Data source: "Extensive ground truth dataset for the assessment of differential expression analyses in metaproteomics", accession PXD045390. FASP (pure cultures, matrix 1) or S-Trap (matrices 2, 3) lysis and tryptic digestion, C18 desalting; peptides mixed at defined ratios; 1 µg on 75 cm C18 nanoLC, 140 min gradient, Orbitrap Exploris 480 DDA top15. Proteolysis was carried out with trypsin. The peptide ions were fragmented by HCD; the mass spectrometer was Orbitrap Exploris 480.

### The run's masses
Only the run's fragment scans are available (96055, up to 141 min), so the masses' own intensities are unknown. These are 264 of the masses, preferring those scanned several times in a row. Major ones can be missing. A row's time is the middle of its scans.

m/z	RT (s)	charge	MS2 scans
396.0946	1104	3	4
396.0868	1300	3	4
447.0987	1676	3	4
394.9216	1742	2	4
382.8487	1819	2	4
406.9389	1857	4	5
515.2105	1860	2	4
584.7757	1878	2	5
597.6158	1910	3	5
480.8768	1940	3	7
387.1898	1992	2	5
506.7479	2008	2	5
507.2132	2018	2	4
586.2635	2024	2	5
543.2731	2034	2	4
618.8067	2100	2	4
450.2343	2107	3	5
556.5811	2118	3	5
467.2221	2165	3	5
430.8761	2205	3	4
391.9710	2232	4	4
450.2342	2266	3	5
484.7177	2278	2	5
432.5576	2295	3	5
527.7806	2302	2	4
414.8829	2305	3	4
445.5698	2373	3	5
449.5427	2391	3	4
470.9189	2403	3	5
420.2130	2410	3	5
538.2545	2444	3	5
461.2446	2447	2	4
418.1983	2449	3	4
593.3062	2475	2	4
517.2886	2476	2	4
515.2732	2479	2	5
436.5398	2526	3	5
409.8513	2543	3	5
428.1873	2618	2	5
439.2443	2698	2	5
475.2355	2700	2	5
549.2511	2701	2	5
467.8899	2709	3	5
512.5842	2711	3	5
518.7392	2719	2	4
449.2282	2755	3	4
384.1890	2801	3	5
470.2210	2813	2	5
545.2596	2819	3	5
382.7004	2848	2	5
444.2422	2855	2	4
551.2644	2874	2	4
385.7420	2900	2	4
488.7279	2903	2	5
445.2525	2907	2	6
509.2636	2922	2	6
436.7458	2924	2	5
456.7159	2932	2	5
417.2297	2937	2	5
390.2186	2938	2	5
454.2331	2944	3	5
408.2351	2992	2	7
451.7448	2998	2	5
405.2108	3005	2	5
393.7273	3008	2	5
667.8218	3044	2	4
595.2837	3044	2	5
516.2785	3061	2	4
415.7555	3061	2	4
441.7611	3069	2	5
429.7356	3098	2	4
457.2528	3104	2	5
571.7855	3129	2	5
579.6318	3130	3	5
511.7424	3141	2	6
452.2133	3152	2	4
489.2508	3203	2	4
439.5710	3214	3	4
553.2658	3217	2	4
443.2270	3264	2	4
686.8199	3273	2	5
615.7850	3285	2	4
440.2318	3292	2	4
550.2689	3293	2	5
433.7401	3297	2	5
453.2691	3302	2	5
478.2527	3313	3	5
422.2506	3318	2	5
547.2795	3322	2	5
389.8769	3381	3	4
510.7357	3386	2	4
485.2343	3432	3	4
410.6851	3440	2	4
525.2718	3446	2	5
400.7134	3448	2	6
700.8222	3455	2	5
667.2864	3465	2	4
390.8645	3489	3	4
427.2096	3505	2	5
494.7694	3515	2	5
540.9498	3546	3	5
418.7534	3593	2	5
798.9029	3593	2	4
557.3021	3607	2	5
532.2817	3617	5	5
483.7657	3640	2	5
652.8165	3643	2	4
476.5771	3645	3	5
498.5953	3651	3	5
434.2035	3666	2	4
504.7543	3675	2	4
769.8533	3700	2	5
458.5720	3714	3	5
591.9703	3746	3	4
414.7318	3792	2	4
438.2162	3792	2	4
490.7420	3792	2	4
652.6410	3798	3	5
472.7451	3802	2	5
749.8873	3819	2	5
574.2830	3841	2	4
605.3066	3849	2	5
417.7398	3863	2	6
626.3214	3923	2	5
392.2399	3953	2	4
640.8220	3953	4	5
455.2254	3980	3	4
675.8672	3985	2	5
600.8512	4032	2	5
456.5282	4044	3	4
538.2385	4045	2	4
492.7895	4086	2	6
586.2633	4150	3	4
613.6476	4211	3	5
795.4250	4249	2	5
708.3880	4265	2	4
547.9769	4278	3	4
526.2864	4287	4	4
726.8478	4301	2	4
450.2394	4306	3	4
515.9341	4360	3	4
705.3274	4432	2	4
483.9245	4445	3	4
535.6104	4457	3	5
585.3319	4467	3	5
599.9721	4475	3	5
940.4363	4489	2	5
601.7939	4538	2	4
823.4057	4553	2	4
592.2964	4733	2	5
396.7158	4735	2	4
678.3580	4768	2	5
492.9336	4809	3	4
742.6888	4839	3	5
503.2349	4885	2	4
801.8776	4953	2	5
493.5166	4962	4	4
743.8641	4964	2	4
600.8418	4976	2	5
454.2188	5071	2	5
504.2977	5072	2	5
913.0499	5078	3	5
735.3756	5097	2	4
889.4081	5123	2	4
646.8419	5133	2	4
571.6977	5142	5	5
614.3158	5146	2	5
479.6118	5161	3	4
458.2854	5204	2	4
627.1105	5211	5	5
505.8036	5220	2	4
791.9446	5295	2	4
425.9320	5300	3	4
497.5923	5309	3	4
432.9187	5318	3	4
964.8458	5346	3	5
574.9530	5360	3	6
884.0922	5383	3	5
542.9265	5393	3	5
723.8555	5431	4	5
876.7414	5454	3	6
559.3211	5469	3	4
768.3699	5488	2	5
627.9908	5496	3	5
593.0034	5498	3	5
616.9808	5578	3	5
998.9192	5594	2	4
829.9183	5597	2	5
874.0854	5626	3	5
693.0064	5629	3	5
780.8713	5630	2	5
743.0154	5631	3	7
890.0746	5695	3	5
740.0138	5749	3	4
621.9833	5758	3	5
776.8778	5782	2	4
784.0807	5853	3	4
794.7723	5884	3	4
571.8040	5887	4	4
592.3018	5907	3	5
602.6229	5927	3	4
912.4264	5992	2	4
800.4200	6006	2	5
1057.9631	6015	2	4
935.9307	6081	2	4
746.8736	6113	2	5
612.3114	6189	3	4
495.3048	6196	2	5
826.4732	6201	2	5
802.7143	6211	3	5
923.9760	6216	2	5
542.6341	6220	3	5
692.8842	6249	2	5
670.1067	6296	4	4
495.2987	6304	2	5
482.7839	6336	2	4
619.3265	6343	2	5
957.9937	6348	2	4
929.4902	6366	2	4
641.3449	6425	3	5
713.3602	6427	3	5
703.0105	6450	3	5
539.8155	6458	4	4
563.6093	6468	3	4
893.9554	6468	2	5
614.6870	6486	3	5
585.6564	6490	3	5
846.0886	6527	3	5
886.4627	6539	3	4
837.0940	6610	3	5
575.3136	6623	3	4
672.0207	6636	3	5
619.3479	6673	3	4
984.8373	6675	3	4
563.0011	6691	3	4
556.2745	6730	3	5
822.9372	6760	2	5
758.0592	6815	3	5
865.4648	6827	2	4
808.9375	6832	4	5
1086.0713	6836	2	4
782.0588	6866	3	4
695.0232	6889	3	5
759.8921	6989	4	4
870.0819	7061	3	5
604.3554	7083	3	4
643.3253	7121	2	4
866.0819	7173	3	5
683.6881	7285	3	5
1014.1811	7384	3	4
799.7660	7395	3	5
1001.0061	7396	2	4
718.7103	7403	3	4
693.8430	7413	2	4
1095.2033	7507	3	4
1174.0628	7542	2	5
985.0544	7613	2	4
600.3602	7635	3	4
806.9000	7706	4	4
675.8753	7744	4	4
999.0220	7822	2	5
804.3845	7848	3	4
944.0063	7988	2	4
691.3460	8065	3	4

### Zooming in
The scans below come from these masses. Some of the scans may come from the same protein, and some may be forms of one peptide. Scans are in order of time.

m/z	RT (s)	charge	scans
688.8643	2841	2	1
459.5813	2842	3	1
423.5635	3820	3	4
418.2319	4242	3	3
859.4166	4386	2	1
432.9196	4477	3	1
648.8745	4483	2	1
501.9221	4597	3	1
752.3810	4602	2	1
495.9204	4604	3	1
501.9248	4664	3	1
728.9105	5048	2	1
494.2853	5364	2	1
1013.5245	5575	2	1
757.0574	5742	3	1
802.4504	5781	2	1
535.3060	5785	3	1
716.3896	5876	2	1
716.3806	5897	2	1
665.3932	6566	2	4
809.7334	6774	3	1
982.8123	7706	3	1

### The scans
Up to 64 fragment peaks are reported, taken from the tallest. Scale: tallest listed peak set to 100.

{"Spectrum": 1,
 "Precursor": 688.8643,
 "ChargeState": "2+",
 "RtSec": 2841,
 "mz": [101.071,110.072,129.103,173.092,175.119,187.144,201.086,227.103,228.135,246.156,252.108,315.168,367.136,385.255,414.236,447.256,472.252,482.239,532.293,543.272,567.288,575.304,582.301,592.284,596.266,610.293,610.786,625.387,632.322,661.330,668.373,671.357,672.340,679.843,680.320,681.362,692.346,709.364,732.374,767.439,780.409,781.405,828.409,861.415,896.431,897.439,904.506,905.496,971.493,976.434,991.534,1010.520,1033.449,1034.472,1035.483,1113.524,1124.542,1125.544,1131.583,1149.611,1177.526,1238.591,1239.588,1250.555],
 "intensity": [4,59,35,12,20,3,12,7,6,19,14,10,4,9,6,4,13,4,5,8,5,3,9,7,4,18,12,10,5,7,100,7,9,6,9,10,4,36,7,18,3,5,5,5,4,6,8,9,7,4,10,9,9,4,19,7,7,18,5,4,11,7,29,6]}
Possible identities: {"LNSASHVPVPEAR": "confident"}
From: IclR family transcriptional regulator (pRL110177, Q1M6L0, Rhizobium johnstonii)
Fragment annotation:
110.072  imm. H
173.092  int. EA-CO
175.119  y1
201.086  int. EA
227.103  int. PE
228.135  b2
246.156  y2
315.168  b3
472.252  y4
575.304  y11^2
582.301  a6
592.284  b6-H2O
610.293  b6
632.322  y12^2
668.373  y6
709.364  b7
767.439  y7
904.506  y8
991.534  y9
1131.583  b11
1149.611  y11

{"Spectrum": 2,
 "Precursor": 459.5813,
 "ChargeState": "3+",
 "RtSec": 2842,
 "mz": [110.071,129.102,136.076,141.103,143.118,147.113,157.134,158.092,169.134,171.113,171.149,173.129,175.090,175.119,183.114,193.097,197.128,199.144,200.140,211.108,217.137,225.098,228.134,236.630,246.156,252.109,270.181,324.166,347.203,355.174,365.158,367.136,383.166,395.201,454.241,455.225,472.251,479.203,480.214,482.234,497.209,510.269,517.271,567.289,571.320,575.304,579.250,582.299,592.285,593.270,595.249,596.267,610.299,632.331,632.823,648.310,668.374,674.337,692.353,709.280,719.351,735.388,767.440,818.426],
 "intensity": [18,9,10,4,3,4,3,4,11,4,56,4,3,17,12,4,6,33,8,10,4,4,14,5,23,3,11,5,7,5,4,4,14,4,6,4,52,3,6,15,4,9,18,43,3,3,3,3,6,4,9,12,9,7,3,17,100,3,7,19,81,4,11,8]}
The same neutral mass as scan 1, in a different charge state and at about the same time. The peaks in common include scan 1's b6, y1, y2, y4, y6, y7, y11^2 and y12^2.
Possible identities: {"LNSASHVPVPEAR": "confident"}
From: IclR family transcriptional regulator (pRL110177, Q1M6L0, Rhizobium johnstonii)
Fragment annotation:
110.071  imm. H
158.092  y1-NH3
175.119  y1
200.140  a2
211.108  b2-NH3
228.134  b2
236.630  y4^2
246.156  y2
324.166  int. SHV
383.166  int. SASH
395.201  b8-NH3^2
454.241  y4-H2O
455.225  b5-H2O
472.251  y4
571.320  y5
575.304  y11^2
582.299  a6
592.285  b6-H2O
593.270  b6-NH3
610.299  b6
632.331  y12^2
668.374  y6
767.440  y7
Likely co-fragmented peptide: HNDLDNVGYTAR [z=3] - b2 252.109, y3 347.203, b3 367.136, y4 510.269, y5 567.289, b5 595.249

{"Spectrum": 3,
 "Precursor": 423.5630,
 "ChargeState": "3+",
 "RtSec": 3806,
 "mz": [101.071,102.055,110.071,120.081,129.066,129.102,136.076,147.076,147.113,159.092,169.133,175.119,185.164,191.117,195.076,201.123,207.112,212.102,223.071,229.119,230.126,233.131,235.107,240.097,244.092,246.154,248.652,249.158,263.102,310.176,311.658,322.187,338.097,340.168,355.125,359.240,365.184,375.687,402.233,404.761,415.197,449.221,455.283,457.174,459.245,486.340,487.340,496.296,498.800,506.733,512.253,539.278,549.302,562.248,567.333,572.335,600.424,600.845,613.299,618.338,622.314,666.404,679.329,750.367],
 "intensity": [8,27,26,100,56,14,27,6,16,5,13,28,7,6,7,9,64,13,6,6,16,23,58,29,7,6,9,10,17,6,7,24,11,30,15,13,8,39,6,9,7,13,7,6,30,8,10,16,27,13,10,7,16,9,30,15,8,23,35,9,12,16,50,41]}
Possible identities: {"M[+15.9949]IENVVAHLAR": "probable"}
From: Anthranilate synthase (trpE, Q1MDG8, Rhizobium johnstonii)
Fragment annotation:
102.055  imm. E
110.071  imm. H
175.119  y1
233.131  a2
246.154  y2
248.652  y4^2
359.240  y3
402.233  prec-CH4SO^3
496.296  y4
539.278  b10-NH3^2
567.333  y5
666.404  y6

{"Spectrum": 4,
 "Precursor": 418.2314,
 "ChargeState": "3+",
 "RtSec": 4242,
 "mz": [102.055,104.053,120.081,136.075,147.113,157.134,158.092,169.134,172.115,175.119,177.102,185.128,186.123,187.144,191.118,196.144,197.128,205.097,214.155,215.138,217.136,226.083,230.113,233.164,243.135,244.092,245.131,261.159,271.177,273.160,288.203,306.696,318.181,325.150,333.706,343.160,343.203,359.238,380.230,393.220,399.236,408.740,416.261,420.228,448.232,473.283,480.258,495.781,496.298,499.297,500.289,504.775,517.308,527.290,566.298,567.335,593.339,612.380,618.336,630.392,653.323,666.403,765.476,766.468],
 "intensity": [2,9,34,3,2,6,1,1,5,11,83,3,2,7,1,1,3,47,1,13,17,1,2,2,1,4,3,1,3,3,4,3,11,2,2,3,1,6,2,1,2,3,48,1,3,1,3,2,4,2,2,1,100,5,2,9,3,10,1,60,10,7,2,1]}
Against scan 3, this peptide measures about 15.99 Da lighter. The peaks in common include that scan's y1, y3, y4, y5 and y6.
Possible identities: {"MIENVVAHLAR": "probable"}
From: Anthranilate synthase (trpE, Q1MDG8, Rhizobium johnstonii)
Fragment annotation:
102.055  imm. E
104.053  imm. M
158.092  y1-NH3
175.119  y1
217.136  a2
245.131  b2
333.706  y6^2
359.238  y3
495.781  y9-H2O^2
496.298  y4
567.335  y5
666.403  y6
765.476  y7

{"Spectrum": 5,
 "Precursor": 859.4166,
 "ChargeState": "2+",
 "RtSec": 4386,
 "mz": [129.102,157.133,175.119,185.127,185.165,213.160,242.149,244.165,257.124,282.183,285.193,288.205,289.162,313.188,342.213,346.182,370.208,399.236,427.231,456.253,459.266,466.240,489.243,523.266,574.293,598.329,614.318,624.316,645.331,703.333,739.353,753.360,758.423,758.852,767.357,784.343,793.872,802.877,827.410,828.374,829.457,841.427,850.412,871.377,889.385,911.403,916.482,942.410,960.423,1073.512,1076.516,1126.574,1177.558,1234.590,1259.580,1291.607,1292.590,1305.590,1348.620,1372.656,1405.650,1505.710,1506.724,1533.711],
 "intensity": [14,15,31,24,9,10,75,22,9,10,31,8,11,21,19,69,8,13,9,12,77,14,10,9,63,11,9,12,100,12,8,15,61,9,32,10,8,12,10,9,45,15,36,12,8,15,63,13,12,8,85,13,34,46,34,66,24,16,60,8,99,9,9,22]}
Possible identities: {"LAGAGGGGTC[+57.0215]SALADLGNR": "confident"}
From: HTH family transcriptional regulator (RL1192, Q1MK21, Rhizobium johnstonii)
Fragment annotation:
157.133  a2
175.119  y1
185.127  b2
242.149  b3
257.124  int. AGAG
285.193  a4
289.162  y2
313.188  b4
342.213  a5
346.182  y3
370.208  b5
399.236  a6
427.231  b6
459.266  y4
466.240  b7-H2O
523.266  b8-H2O
574.293  y5
624.316  b9-H2O
645.331  y6
703.333  y15^2
758.423  y7
758.852  y17-NH3^2
767.357  y17^2
784.343  b10-H2O
793.872  y18-H2O^2
802.877  y18^2
829.457  y8
850.412  prec-H2O^2
871.377  b11-H2O
889.385  b11
916.482  y9
942.410  b12-H2O
960.423  b12
1073.512  b13
1076.516  y10
1177.558  y11
1234.590  y12
1259.580  b15
1291.607  y13
1348.620  y14
1372.656  b16
1405.650  y15
1533.711  y17

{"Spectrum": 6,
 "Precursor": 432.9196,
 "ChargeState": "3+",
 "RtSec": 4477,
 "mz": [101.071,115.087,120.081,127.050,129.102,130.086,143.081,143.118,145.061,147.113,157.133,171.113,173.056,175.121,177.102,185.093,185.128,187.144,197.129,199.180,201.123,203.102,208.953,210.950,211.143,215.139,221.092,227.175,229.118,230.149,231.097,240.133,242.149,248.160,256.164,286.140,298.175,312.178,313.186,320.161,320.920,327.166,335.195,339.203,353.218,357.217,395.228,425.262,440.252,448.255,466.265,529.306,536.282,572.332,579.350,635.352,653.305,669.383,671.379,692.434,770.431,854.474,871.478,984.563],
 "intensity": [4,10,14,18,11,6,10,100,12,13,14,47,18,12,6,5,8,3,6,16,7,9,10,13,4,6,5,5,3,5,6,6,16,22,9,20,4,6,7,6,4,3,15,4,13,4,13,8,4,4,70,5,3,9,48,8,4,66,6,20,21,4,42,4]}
Possible identities: {"AVAAITTPFIHR": "confident"}
From: IclR family transcriptional regulator (pRL110177, Q1M6L0, Rhizobium johnstonii)
Fragment annotation:
115.087  int. AA-CO
120.081  imm. F
143.081  int. AA
143.118  a2
157.133  int. AI-CO
171.113  b2
175.121  y1
185.093  int. TT-H2O
185.128  int. AI
187.144  int. IT-CO
197.129  int. IT-H2O
203.102  int. TT
215.139  int. IT
242.149  b3
256.164  int. AAI
312.178  y2
313.186  b4
335.195  y5^2
425.262  y3
572.332  y4
669.383  y5
770.431  y6
854.474  b9-H2O
871.478  y7
984.563  y8
Likely co-fragmented peptide: GDLIAFTK [z=2] - y1 147.113, b2 173.056, y2 248.160, b3 286.140, y3 395.228, y4 466.265, y5 579.350, y6 692.434

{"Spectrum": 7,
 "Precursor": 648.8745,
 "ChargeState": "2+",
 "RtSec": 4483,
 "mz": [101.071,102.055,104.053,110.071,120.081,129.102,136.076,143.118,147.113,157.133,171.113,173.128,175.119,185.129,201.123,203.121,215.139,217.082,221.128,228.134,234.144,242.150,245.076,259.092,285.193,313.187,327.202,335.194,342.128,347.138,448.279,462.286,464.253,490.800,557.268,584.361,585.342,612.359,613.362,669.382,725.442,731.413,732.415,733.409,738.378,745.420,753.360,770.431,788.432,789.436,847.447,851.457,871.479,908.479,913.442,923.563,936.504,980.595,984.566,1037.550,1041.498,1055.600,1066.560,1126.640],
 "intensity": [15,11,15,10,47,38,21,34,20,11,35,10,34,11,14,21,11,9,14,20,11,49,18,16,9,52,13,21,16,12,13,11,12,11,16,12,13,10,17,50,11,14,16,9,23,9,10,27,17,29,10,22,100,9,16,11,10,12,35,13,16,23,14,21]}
The same neutral mass as scan 6, in a different charge state and at about the same time. Recurring here: scan 6's b2, b3, b4, y1, y5, y6, y7 and y8.
Possible identities: {"AVAAITTPFIHR": "confident"}
From: IclR family transcriptional regulator (pRL110177, Q1M6L0, Rhizobium johnstonii)
Fragment annotation:
110.071  imm. H
120.081  imm. F
143.118  a2
157.133  int. AI-CO
171.113  b2
175.119  y1
185.129  int. AI
215.139  int. IT
242.150  b3
285.193  a4
313.187  b4
613.362  y11^2
669.382  y5
770.431  y6
871.479  y7
984.566  y8
1055.600  y9
1126.640  y10

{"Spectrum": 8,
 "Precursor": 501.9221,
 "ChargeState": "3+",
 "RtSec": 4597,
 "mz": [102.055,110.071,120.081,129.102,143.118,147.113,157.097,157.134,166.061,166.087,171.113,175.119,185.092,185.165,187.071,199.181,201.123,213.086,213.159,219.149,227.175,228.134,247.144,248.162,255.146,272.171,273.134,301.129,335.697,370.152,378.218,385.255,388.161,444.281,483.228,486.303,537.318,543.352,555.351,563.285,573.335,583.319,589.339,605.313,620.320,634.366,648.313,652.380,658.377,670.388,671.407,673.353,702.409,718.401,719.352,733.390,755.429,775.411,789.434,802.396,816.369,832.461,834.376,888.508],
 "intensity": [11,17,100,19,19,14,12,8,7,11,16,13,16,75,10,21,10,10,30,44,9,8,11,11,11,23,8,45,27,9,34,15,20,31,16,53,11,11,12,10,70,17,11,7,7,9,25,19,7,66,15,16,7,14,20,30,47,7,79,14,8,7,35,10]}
Possible identities: {"YHSIFADPSTLPR": "confident"}
From: Anthranilate synthase (trpE, Q1MDG8, Rhizobium johnstonii)
Fragment annotation:
110.071  imm. H
120.081  imm. F
157.097  int. PS-CO
175.119  y1
185.092  int. PS
187.071  int. AD
201.123  int. SI
213.086  int. DP
255.146  y2-NH3
272.171  y2
273.134  a2
301.129  b2
335.697  y6^2
370.152  b3-H2O
385.255  y3
388.161  b3
486.303  y4
573.335  y5
620.320  a5
648.313  b5
652.380  y6-H2O
670.388  y6
719.352  b6
816.369  b7-H2O
834.376  b7
Likely co-fragmented peptide: VFPDVPVTK [z=2] - y1 147.113, b2 247.144, y2 248.162, y4 444.281, y5 543.352, y6 658.377, y7 755.429

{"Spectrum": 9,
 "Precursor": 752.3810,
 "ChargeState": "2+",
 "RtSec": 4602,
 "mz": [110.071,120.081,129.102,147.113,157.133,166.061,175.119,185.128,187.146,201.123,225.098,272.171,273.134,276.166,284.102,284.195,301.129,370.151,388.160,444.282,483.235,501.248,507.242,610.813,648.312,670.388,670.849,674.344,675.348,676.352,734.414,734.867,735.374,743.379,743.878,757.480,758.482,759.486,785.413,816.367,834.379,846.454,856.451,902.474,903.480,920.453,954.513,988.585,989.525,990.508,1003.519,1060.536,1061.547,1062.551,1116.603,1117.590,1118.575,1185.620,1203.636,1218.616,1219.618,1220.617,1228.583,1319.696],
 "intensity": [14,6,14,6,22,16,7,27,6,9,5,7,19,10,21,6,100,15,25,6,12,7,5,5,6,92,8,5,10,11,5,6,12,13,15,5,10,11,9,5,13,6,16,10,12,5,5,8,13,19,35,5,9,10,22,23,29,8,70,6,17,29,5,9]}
The same neutral mass as scan 8, at another charge and at about the same time. Shared peaks include scan 8's b2, b3, b5, b7, y1, y2 and y6.
Possible identities: {"YHSIFADPSTLPR": "confident"}
From: Anthranilate synthase (trpE, Q1MDG8, Rhizobium johnstonii)
Fragment annotation:
110.071  imm. H
120.081  imm. F
175.119  y1
201.123  int. SI
225.098  int. HS
272.171  y2
273.134  a2
301.129  b2
370.151  b3-H2O
388.160  b3
483.235  b4-H2O
501.248  b4
648.312  b5
670.388  y6
670.849  y12^2
743.379  prec-H2O^2
743.878  prec-H2O^2 M+1
785.413  y7
816.367  b7-H2O
834.379  b7
856.451  y8
1003.519  y9
1116.603  y10
1185.620  y11-H2O
1203.636  y11

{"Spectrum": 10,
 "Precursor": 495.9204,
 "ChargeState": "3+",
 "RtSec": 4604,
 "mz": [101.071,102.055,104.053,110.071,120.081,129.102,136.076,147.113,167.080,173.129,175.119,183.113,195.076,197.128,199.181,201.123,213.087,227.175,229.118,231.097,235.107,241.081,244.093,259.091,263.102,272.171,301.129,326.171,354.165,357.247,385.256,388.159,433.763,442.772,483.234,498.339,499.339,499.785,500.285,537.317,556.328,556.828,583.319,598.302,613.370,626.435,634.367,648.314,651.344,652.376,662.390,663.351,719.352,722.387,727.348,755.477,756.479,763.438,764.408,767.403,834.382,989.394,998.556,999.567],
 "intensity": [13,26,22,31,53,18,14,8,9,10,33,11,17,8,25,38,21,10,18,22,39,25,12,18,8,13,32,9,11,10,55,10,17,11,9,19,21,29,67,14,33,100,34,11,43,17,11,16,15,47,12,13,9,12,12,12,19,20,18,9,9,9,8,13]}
Relative to scan 8, this peptide measures about 18.01 Da lighter. Recurring here: that scan's b2, b3, b5, b6, b7, y1, y2 and y3. Moved by the same mass: that scan's y6 to 652.376.
Possible identities: {"YHSIFADPST[-18.0106]LPR": "possible", "YHSIFADPS[-18.0106]TLPR": "unlikely"}
Same sequence; the site is what is uncertain.
From: Anthranilate synthase (trpE, Q1MDG8, Rhizobium johnstonii)
Fragment annotation, taking the likeliest candidate:
110.071  imm. H
120.081  imm. F
136.076  imm. Y
175.119  y1
272.171  y2
301.129  b2
385.256  y3
388.159  b3
483.234  b4-H2O
537.317  y5-H2O
634.367  y6-H2O
648.314  b5
652.376  y6
719.352  b6
767.403  y7
834.382  b7

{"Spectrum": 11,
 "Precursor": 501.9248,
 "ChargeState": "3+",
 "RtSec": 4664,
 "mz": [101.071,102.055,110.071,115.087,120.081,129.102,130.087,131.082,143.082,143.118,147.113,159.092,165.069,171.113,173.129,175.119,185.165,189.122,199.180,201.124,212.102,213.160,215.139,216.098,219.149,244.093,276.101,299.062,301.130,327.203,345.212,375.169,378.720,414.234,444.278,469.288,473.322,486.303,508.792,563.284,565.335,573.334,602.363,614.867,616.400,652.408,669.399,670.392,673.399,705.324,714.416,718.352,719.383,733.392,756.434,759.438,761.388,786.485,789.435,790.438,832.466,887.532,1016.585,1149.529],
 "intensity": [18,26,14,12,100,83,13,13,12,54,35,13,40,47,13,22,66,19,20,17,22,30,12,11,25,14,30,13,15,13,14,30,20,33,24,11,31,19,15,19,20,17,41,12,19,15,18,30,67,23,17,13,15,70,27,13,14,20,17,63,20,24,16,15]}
Same neutral mass as scan 9, at another charge. Shared peaks include scan 9's b2, y1 and y6.
Possible identities: {"YHSIFADPSTLPR": "probable"}
From: Anthranilate synthase (trpE, Q1MDG8, Rhizobium johnstonii)
Fragment annotation:
110.071  imm. H
120.081  imm. F
175.119  y1
301.130  b2
486.303  y4
573.334  y5
670.392  y6
Likely co-fragmented peptide: M[+15.9949]QVIETLAEGLKR [z=3] - b2 276.101, b3 375.169, y4 473.322, y5 602.363, y6 673.399, y7 786.485, y8 887.532

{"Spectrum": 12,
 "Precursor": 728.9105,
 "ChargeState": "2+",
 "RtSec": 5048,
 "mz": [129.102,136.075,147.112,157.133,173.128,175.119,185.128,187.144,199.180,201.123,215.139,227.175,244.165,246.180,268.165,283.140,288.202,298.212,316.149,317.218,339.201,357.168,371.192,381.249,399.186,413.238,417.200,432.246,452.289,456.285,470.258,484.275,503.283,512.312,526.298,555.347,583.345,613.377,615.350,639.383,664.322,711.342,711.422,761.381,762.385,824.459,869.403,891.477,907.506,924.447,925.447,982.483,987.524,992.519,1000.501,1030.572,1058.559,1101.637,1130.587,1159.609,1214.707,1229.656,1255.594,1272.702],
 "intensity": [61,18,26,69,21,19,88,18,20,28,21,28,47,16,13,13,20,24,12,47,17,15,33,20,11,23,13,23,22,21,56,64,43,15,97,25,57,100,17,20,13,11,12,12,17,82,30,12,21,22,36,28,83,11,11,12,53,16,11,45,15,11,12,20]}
Possible identities: {"AILTAYGQLPGQPK": "confident"}
From: HTH family transcriptional regulator (RL1192, Q1MK21, Rhizobium johnstonii)
Fragment annotation:
129.102  y1-H2O
136.075  imm. Y
147.112  y1
157.133  a2
185.128  b2
244.165  y2
268.165  int. LPG
283.140  int. PGQ
298.212  b3
339.201  int. QLP
381.249  b4-H2O
452.289  b5-H2O
526.298  y5
615.350  b6-H2O
639.383  y6
824.459  y8
987.524  y9
1058.559  y10
1159.609  y11
1272.702  y12

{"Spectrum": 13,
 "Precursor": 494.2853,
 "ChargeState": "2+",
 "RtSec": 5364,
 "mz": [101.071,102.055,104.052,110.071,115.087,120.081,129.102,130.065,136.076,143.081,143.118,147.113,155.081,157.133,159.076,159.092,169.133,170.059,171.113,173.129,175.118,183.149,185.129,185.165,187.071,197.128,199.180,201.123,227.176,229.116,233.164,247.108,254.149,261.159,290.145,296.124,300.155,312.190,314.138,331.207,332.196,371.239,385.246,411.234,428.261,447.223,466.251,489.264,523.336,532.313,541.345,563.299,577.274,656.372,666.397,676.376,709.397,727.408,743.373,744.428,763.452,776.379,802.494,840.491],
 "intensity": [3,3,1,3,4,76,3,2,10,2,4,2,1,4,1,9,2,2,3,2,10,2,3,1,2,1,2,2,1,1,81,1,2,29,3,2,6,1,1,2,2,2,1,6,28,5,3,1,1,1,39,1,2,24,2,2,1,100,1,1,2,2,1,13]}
Possible identities: {"FLADLPGVR": "confident"}
From: IclR family transcriptional regulator (pRL110177, Q1M6L0, Rhizobium johnstonii)
Fragment annotation:
120.081  imm. F
155.081  int. PG
157.133  int. LA-CO
159.076  int. AD-CO
175.118  y1
185.129  int. LA
187.071  int. AD
201.123  int. DL-CO
229.116  int. DL
233.164  a2
254.149  int. PGV
261.159  b2
300.155  int. LAD
331.207  y3
332.196  b3
411.234  y4-NH3
428.261  y4
447.223  b4
541.345  y5
656.372  y6
709.397  y7-H2O
727.408  y7
840.491  y8

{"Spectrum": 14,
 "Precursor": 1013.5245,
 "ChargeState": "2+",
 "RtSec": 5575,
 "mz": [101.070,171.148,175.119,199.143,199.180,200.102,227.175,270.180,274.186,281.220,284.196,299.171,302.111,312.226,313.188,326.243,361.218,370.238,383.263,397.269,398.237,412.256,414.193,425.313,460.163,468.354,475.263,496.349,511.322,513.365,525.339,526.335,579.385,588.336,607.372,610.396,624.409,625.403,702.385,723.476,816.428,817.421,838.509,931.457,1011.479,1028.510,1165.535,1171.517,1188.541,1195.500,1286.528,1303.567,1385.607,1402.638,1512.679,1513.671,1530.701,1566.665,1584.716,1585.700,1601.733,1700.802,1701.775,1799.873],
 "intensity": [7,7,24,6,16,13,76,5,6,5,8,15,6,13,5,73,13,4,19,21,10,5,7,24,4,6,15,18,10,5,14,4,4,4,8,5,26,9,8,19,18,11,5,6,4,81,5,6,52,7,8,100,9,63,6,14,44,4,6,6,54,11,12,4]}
Possible identities: {"LLVVAQVDC[+57.0215]PDNNLNSVR": "confident"}
From: IclR family transcriptional regulator (pRL110177, Q1M6L0, Rhizobium johnstonii)
Fragment annotation:
101.070  imm. Q
171.148  int. VV-CO
175.119  y1
199.143  int. VV
199.180  a2
200.102  int. AQ
227.175  b2
270.180  int. VVA
274.186  y2
299.171  int. VAQ
312.226  int. LVV
326.243  b3
361.218  y3
383.263  int. LVVA
398.237  int. VVAQ
425.313  b4
468.354  a5
475.263  y4
496.349  b5
624.409  b6
702.385  y6
723.476  b7
816.428  y7
838.509  b8
931.457  y8
1011.479  y9-NH3
1028.510  y9
1171.517  y10-NH3
1188.541  y10
1286.528  y11-NH3
1303.567  y11
1385.607  y12-NH3
1402.638  y12
1512.679  y13-H2O
1513.671  y13-NH3
1530.701  y13
1584.716  y14-NH3
1601.733  y14
1700.802  y15
1799.873  y16

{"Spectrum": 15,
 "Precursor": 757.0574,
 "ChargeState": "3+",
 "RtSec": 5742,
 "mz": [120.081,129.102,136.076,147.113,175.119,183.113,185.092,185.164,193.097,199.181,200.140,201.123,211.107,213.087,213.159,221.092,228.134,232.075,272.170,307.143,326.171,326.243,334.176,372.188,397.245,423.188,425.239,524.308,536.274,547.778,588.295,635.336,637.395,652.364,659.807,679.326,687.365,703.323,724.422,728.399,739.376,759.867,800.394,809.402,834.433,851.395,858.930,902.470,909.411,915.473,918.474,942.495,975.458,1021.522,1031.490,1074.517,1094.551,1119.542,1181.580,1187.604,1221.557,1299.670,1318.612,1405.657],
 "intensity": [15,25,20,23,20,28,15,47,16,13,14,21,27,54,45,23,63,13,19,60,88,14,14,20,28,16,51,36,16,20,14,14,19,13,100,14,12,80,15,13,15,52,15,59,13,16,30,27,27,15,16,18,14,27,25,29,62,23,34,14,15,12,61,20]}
Possible identities: {"LNPDLVVLSPGPGTPKDFDC[+57.0215]K": "confident"}
From: Anthranilate synthase (trpE, Q1MDG8, Rhizobium johnstonii)
Fragment annotation:
120.081  imm. F
129.102  y1-H2O
147.113  y1
183.113  int. LS-H2O
185.092  int. SP
185.164  int. LV-CO
200.140  a2
201.123  int. LS
211.107  b2-NH3
213.087  int. PD
213.159  int. LV
228.134  b2
307.143  y2
326.171  int. PDL
397.245  int. VLSP
423.188  b4-NH3
425.239  int. PDLV
524.308  int. PDLVV
536.274  b5-NH3
635.336  b6-NH3
637.395  int. PDLVVL
652.364  b6
659.807  y12^2
703.323  y13^2
759.867  y14^2
800.394  y15-H2O^2
809.402  y15^2
858.930  y16^2
909.411  y7
915.473  y17^2
1021.522  y19^2
1221.557  y11
1318.612  y12
1405.657  y13
Likely co-fragmented peptide: GYLSPYFVTNPEK [z=2] - b2 221.092, b3 334.176, y5 588.295, y6 687.365, y7 834.433, y9 1094.551, y10 1181.580

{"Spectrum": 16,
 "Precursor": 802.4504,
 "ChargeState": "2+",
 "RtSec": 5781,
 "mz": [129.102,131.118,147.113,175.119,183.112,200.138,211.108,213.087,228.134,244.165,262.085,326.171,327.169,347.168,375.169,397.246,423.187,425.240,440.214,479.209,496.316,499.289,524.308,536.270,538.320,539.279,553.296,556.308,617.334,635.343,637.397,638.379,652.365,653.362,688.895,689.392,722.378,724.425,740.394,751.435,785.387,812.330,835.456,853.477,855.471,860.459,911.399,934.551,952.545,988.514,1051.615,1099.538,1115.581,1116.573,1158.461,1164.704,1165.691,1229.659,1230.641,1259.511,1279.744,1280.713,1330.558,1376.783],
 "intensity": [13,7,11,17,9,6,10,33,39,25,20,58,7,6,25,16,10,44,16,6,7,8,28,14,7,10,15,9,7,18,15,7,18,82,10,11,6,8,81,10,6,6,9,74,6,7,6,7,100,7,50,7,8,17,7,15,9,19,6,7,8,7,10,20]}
Relative to scan 15, this peptide measures about 665.26 Da lighter. The peaks in common include scan 15's b2, b6 and y1. Moved by the same mass, divided by the ion's charge: scan 15's y12 to 653.362 (y7 here), y13 to 740.394 (y8 here), y19^2 to 688.895 (y14^2 here).
Possible identities: {"LNPDLVVLSPGPGTPK": "probable"}
From: Anthranilate synthase (trpE, Q1MDG8, Rhizobium johnstonii)
Fragment annotation:
129.102  y1-H2O
147.113  y1
200.138  a2
211.108  b2-NH3
213.087  int. PD
228.134  b2
244.165  y2
326.171  int. PDL
397.246  int. VLSP
423.187  b4-NH3
425.240  int. PDLV
440.214  b4
499.289  y5
524.308  int. PDLVV
536.270  b5-NH3
539.279  y6-NH3
553.296  b5
556.308  y6
635.343  b6-NH3
637.397  int. PDLVVL
652.365  b6
653.362  y7
688.895  y14^2
689.392  y14^2 M+1
722.378  y8-H2O
740.394  y8
751.435  b7
853.477  y9
952.545  y10
1051.615  y11
1164.704  y12
1376.783  y14

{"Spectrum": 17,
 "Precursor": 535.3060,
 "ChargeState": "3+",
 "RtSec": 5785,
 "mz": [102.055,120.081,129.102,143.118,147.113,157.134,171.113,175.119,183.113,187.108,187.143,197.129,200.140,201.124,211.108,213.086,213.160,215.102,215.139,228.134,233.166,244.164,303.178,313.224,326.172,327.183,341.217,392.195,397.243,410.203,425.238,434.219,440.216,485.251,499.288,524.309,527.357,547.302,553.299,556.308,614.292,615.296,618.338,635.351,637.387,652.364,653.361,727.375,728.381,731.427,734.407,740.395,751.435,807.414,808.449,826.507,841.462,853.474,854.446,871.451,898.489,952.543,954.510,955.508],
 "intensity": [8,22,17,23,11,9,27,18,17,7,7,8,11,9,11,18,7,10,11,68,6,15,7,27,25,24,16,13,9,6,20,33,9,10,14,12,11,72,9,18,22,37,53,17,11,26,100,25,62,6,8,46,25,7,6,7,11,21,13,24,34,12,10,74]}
The same neutral mass as scan 16, in a different charge state and at about the same time. The peaks in common include scan 16's y1, y2, y5, y6, y7, y8, y9 and y10.
Possible identities: {"LNPDLVVLSPGPGTPK": "confident"}
From: Anthranilate synthase (trpE, Q1MDG8, Rhizobium johnstonii)
Fragment annotation:
129.102  y1-H2O
147.113  y1
200.140  a2
211.108  b2-NH3
228.134  b2
244.164  y2
326.172  int. PDL
327.183  y7^2
397.243  int. VLSP
410.203  int. PGPGT
425.238  int. PDLV
440.216  b4
499.288  y5
524.309  int. PDLVV
553.299  b5
556.308  y6
637.387  int. PDLVVL
652.364  b6
653.361  y7
734.407  b7-NH3
740.395  y8
751.435  b7
853.474  y9
952.543  y10
Likely co-fragmented peptide: LGGLIEFYR [z=2] - b2 171.113, y1 175.119, b4 341.217, y3 485.251, y4 614.292, y5 727.375, y8 954.510

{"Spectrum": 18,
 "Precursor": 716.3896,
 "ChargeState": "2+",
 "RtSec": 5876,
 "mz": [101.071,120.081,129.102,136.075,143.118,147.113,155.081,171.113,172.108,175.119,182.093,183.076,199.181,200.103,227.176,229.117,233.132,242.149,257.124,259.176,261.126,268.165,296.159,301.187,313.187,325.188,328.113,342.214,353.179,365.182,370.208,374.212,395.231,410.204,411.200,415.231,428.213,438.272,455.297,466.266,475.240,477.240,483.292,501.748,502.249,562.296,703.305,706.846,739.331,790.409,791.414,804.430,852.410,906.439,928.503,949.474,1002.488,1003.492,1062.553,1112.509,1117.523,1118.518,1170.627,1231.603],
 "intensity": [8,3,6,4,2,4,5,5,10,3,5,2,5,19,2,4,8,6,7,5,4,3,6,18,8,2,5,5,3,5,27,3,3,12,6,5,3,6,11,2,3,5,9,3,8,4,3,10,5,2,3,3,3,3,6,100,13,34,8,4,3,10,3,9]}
Possible identities: {"LGAQIPIFDSASGR": "probable"}
From: IclR family transcriptional regulator (pRL110177, Q1M6L0, Rhizobium johnstonii)
Fragment annotation:
101.071  imm. Q
120.081  imm. F
143.118  a2
171.113  b2
175.119  y1
242.149  b3
257.124  int. GAQ
342.214  a4
353.179  b4-NH3
370.208  b4
455.297  a5
466.266  b5-NH3
475.240  y9^2
477.240  y5
483.292  b5
739.331  y7
852.410  y8
949.474  y9
1062.553  y10
Likely co-fragmented peptide: QALDPDDIFNPGK [z=2] - y1 147.113, b2 200.103, y3 301.187, b3 313.187, y4 415.231, b4 428.213, y5 562.296, y7 790.409, y9 1002.488

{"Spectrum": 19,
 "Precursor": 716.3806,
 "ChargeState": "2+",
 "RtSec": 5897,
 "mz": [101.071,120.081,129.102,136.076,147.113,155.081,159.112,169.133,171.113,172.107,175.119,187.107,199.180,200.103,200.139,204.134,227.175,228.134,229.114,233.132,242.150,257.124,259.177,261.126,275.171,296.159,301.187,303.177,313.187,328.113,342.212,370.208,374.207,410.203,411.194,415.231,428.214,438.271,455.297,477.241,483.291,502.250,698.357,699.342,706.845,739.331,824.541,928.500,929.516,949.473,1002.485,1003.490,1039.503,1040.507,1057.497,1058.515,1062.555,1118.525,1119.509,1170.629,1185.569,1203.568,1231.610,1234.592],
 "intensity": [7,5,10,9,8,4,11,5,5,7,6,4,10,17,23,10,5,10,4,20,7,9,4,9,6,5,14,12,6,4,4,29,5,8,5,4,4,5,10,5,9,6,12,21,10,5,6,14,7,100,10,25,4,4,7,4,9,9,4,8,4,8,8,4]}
The same precursor as scan 18 and at about the same time. The peaks in common include that scan's b3, b4, b5, y1, y5, y7, y9 and y10.
Possible identities: {"LGAQIPIFDSASGR": "probable"}
From: IclR family transcriptional regulator (pRL110177, Q1M6L0, Rhizobium johnstonii)
Fragment annotation:
101.071  imm. Q
120.081  imm. F
171.113  b2
175.119  y1
242.150  b3
257.124  int. GAQ
342.212  a4
370.208  b4
455.297  a5
477.241  y5
483.291  b5
739.331  y7
949.473  y9
1062.555  y10
Likely co-fragmented peptide: QALDPDDIFNPGK [z=2] - y1 147.113, b2 200.103, y2 204.134, y3 301.187, b3 313.187, y4 415.231, b4 428.214, y9 1002.485

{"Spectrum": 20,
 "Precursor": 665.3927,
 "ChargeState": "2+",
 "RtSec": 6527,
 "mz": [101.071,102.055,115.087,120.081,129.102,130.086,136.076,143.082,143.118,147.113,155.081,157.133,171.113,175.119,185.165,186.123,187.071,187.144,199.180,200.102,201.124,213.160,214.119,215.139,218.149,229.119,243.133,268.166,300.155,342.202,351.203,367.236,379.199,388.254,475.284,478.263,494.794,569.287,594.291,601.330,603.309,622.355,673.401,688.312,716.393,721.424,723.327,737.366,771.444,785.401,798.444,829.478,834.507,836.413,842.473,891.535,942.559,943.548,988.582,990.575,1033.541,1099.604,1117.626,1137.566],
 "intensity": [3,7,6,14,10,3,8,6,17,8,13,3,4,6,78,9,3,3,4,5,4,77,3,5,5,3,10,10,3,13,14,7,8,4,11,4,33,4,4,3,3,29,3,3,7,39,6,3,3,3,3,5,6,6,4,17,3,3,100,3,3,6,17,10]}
Possible identities: {"VLEPGIVFSGLAK": "confident"}
From: Anthranilate synthase (trpE, Q1MDG8, Rhizobium johnstonii)
Fragment annotation:
102.055  imm. E
120.081  imm. F
129.102  y1-H2O
130.086  y1-NH3
143.118  int. GI-CO
147.113  y1
155.081  int. PG
171.113  int. GI
185.165  a2
201.124  y2-NH3
213.160  b2
215.139  int. LE-CO
218.149  y2
243.133  int. LE
268.166  int. PGI
342.202  b3
367.236  int. PGIV
388.254  y4
475.284  y5
478.263  b5-H2O
494.794  y10^2
601.330  int. PGIVFS
622.355  y6
721.424  y7
834.507  y8
891.535  y9
988.582  y10
1099.604  y11-H2O
1117.626  y11
Likely co-fragmented peptide: NVTVNC[+57.0215]VAPGFIESAMTGK [z=3] - b2 214.119, y6 594.291, b6 688.312, y8 836.413, y11 1137.566

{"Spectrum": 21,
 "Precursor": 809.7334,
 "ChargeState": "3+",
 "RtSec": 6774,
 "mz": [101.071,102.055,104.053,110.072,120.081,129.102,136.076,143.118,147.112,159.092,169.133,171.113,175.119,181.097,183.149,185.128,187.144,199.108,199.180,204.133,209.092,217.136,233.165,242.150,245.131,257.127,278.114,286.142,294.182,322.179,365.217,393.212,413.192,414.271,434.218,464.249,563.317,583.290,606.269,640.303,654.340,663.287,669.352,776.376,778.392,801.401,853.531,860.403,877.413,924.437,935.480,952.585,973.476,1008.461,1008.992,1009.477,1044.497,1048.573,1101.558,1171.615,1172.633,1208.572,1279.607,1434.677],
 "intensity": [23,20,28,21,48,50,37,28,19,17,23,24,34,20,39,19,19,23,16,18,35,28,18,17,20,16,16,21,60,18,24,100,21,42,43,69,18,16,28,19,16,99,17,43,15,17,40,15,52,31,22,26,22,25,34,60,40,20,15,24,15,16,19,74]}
Possible identities: {"EPIAAVQFHPESIMTLGGDAGMR": "confident"}
From: Anthranilate synthase (trpE, Q1MDG8, Rhizobium johnstonii)
Fragment annotation:
101.071  imm. Q
102.055  a1
104.053  imm. M
110.072  imm. H
120.081  imm. F
143.118  int. AV-CO
171.113  int. AV
175.119  y1
185.128  int. IA
199.108  a2
209.092  b2-H2O
217.136  int. IM-CO
242.150  int. AAV
245.131  int. IM
322.179  b3-H2O
393.212  b4-H2O
413.192  int. QFH
434.218  y4
464.249  b5-H2O
563.317  b6-H2O
606.269  y6
663.287  y7
776.376  y8
860.403  y9-NH3
877.413  y9
973.476  y18^2
1008.461  y10
1008.992  y19^2
1044.497  y20^2
1208.572  y12
1434.677  y14

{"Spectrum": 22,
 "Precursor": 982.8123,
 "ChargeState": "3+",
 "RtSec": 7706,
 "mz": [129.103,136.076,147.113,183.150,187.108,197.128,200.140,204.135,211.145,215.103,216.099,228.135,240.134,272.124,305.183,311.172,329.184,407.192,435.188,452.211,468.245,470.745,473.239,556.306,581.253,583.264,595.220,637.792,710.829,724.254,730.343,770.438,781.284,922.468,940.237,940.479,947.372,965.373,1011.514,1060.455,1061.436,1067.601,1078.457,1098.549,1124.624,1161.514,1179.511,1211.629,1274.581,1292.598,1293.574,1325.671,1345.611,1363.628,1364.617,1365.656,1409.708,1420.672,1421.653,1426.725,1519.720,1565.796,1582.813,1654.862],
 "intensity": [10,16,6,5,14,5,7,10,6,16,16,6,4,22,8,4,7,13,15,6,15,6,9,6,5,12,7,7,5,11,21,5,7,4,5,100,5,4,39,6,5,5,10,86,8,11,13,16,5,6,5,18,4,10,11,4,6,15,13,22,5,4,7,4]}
Possible identities: {"DVGYC[+57.0215]EGPSLTLAGVTNLSAPIFDYTGK with an M+1 precursor": "confident"}
From: IclR family transcriptional regulator (pRL110177, Q1M6L0, Rhizobium johnstonii)
Fragment annotation:
129.103  y1-H2O
136.076  imm. Y
147.113  y1
183.150  int. PI-CO
187.108  a2
200.140  int. NL-CO
204.135  y2
211.145  int. PI
215.103  b2
216.099  int. TN
228.135  int. NL
272.124  b3
305.183  y3
311.172  int. TNL-H2O
329.184  int. TNL
407.192  a4
435.188  b4
468.245  y4
470.745  y8^2
473.239  int. PIFD
583.264  y5
595.220  b5
724.254  b6
730.343  y6
781.284  b7
922.468  y8-H2O
940.479  y8
947.372  b9-H2O
965.373  b9
1011.514  y9
1060.455  b10-H2O
1078.457  b10
1098.549  y10
1179.511  b11
1211.629  y11
1274.581  b12-H2O
1292.598  b12
1325.671  y12
1345.611  b13-H2O
1363.628  b13
1409.708  y13-NH3
1426.725  y13
1519.720  b15
1565.796  y15-NH3
1582.813  y15

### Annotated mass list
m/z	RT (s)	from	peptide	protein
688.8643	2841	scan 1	LNSASHVPVPEAR	IclR family transcriptional regulator (Q1M6L0)
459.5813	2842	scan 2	LNSASHVPVPEAR	IclR family transcriptional regulator (Q1M6L0)
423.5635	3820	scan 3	M[+15.9949]IENVVAHLAR	trpE
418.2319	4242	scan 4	MIENVVAHLAR	trpE
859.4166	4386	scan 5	LAGAGGGGTC[+57.0215]SALADLGNR	HTH family transcriptional regulator (Q1MK21)
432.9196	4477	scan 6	AVAAITTPFIHR	IclR family transcriptional regulator (Q1M6L0)
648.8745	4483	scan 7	AVAAITTPFIHR	IclR family transcriptional regulator (Q1M6L0)
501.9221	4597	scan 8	YHSIFADPSTLPR	trpE
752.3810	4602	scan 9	YHSIFADPSTLPR	trpE
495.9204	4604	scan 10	YHSIFADPST[-18.0106]LPR (site uncertain)	trpE
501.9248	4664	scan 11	YHSIFADPSTLPR	trpE
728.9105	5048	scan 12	AILTAYGQLPGQPK	HTH family transcriptional regulator (Q1MK21)
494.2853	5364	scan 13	FLADLPGVR	IclR family transcriptional regulator (Q1M6L0)
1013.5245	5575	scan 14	LLVVAQVDC[+57.0215]PDNNLNSVR	IclR family transcriptional regulator (Q1M6L0)
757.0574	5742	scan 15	LNPDLVVLSPGPGTPKDFDC[+57.0215]K	trpE
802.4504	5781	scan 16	LNPDLVVLSPGPGTPK	trpE
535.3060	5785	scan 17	LNPDLVVLSPGPGTPK	trpE
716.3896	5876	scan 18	LGAQIPIFDSASGR	IclR family transcriptional regulator (Q1M6L0)
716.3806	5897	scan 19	LGAQIPIFDSASGR	IclR family transcriptional regulator (Q1M6L0)
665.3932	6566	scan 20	VLEPGIVFSGLAK	trpE
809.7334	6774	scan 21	EPIAAVQFHPESIMTLGGDAGMR	trpE
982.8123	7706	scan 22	DVGYC[+57.0215]EGPSLTLAGVTNLSAPIFDYTGK with an M+1 precursor	IclR family transcriptional regulator (Q1M6L0)

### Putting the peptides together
- Scans 1, 2, 6, 7, 13, 14, 18, 19 and 22: 6 peptides of IclR family transcriptional regulator (pRL110177, Q1M6L0, Rhizobium johnstonii). These scans cover residues 120-151 and 180-241 of its 263 residues.
- Scans 3, 4, 8, 9, 10, 11, 15, 16, 17, 20 and 21: 6 peptides of Anthranilate synthase (trpE, Q1MDG8, Rhizobium johnstonii). These scans cover residues 570-590, 637-649, 656-668 and 689-722 of its 729 residues.
- Scans 5 and 12: 2 peptides of HTH family transcriptional regulator (RL1192, Q1MK21, Rhizobium johnstonii). These scans cover residues 33-51 and 99-112 of its 114 residues.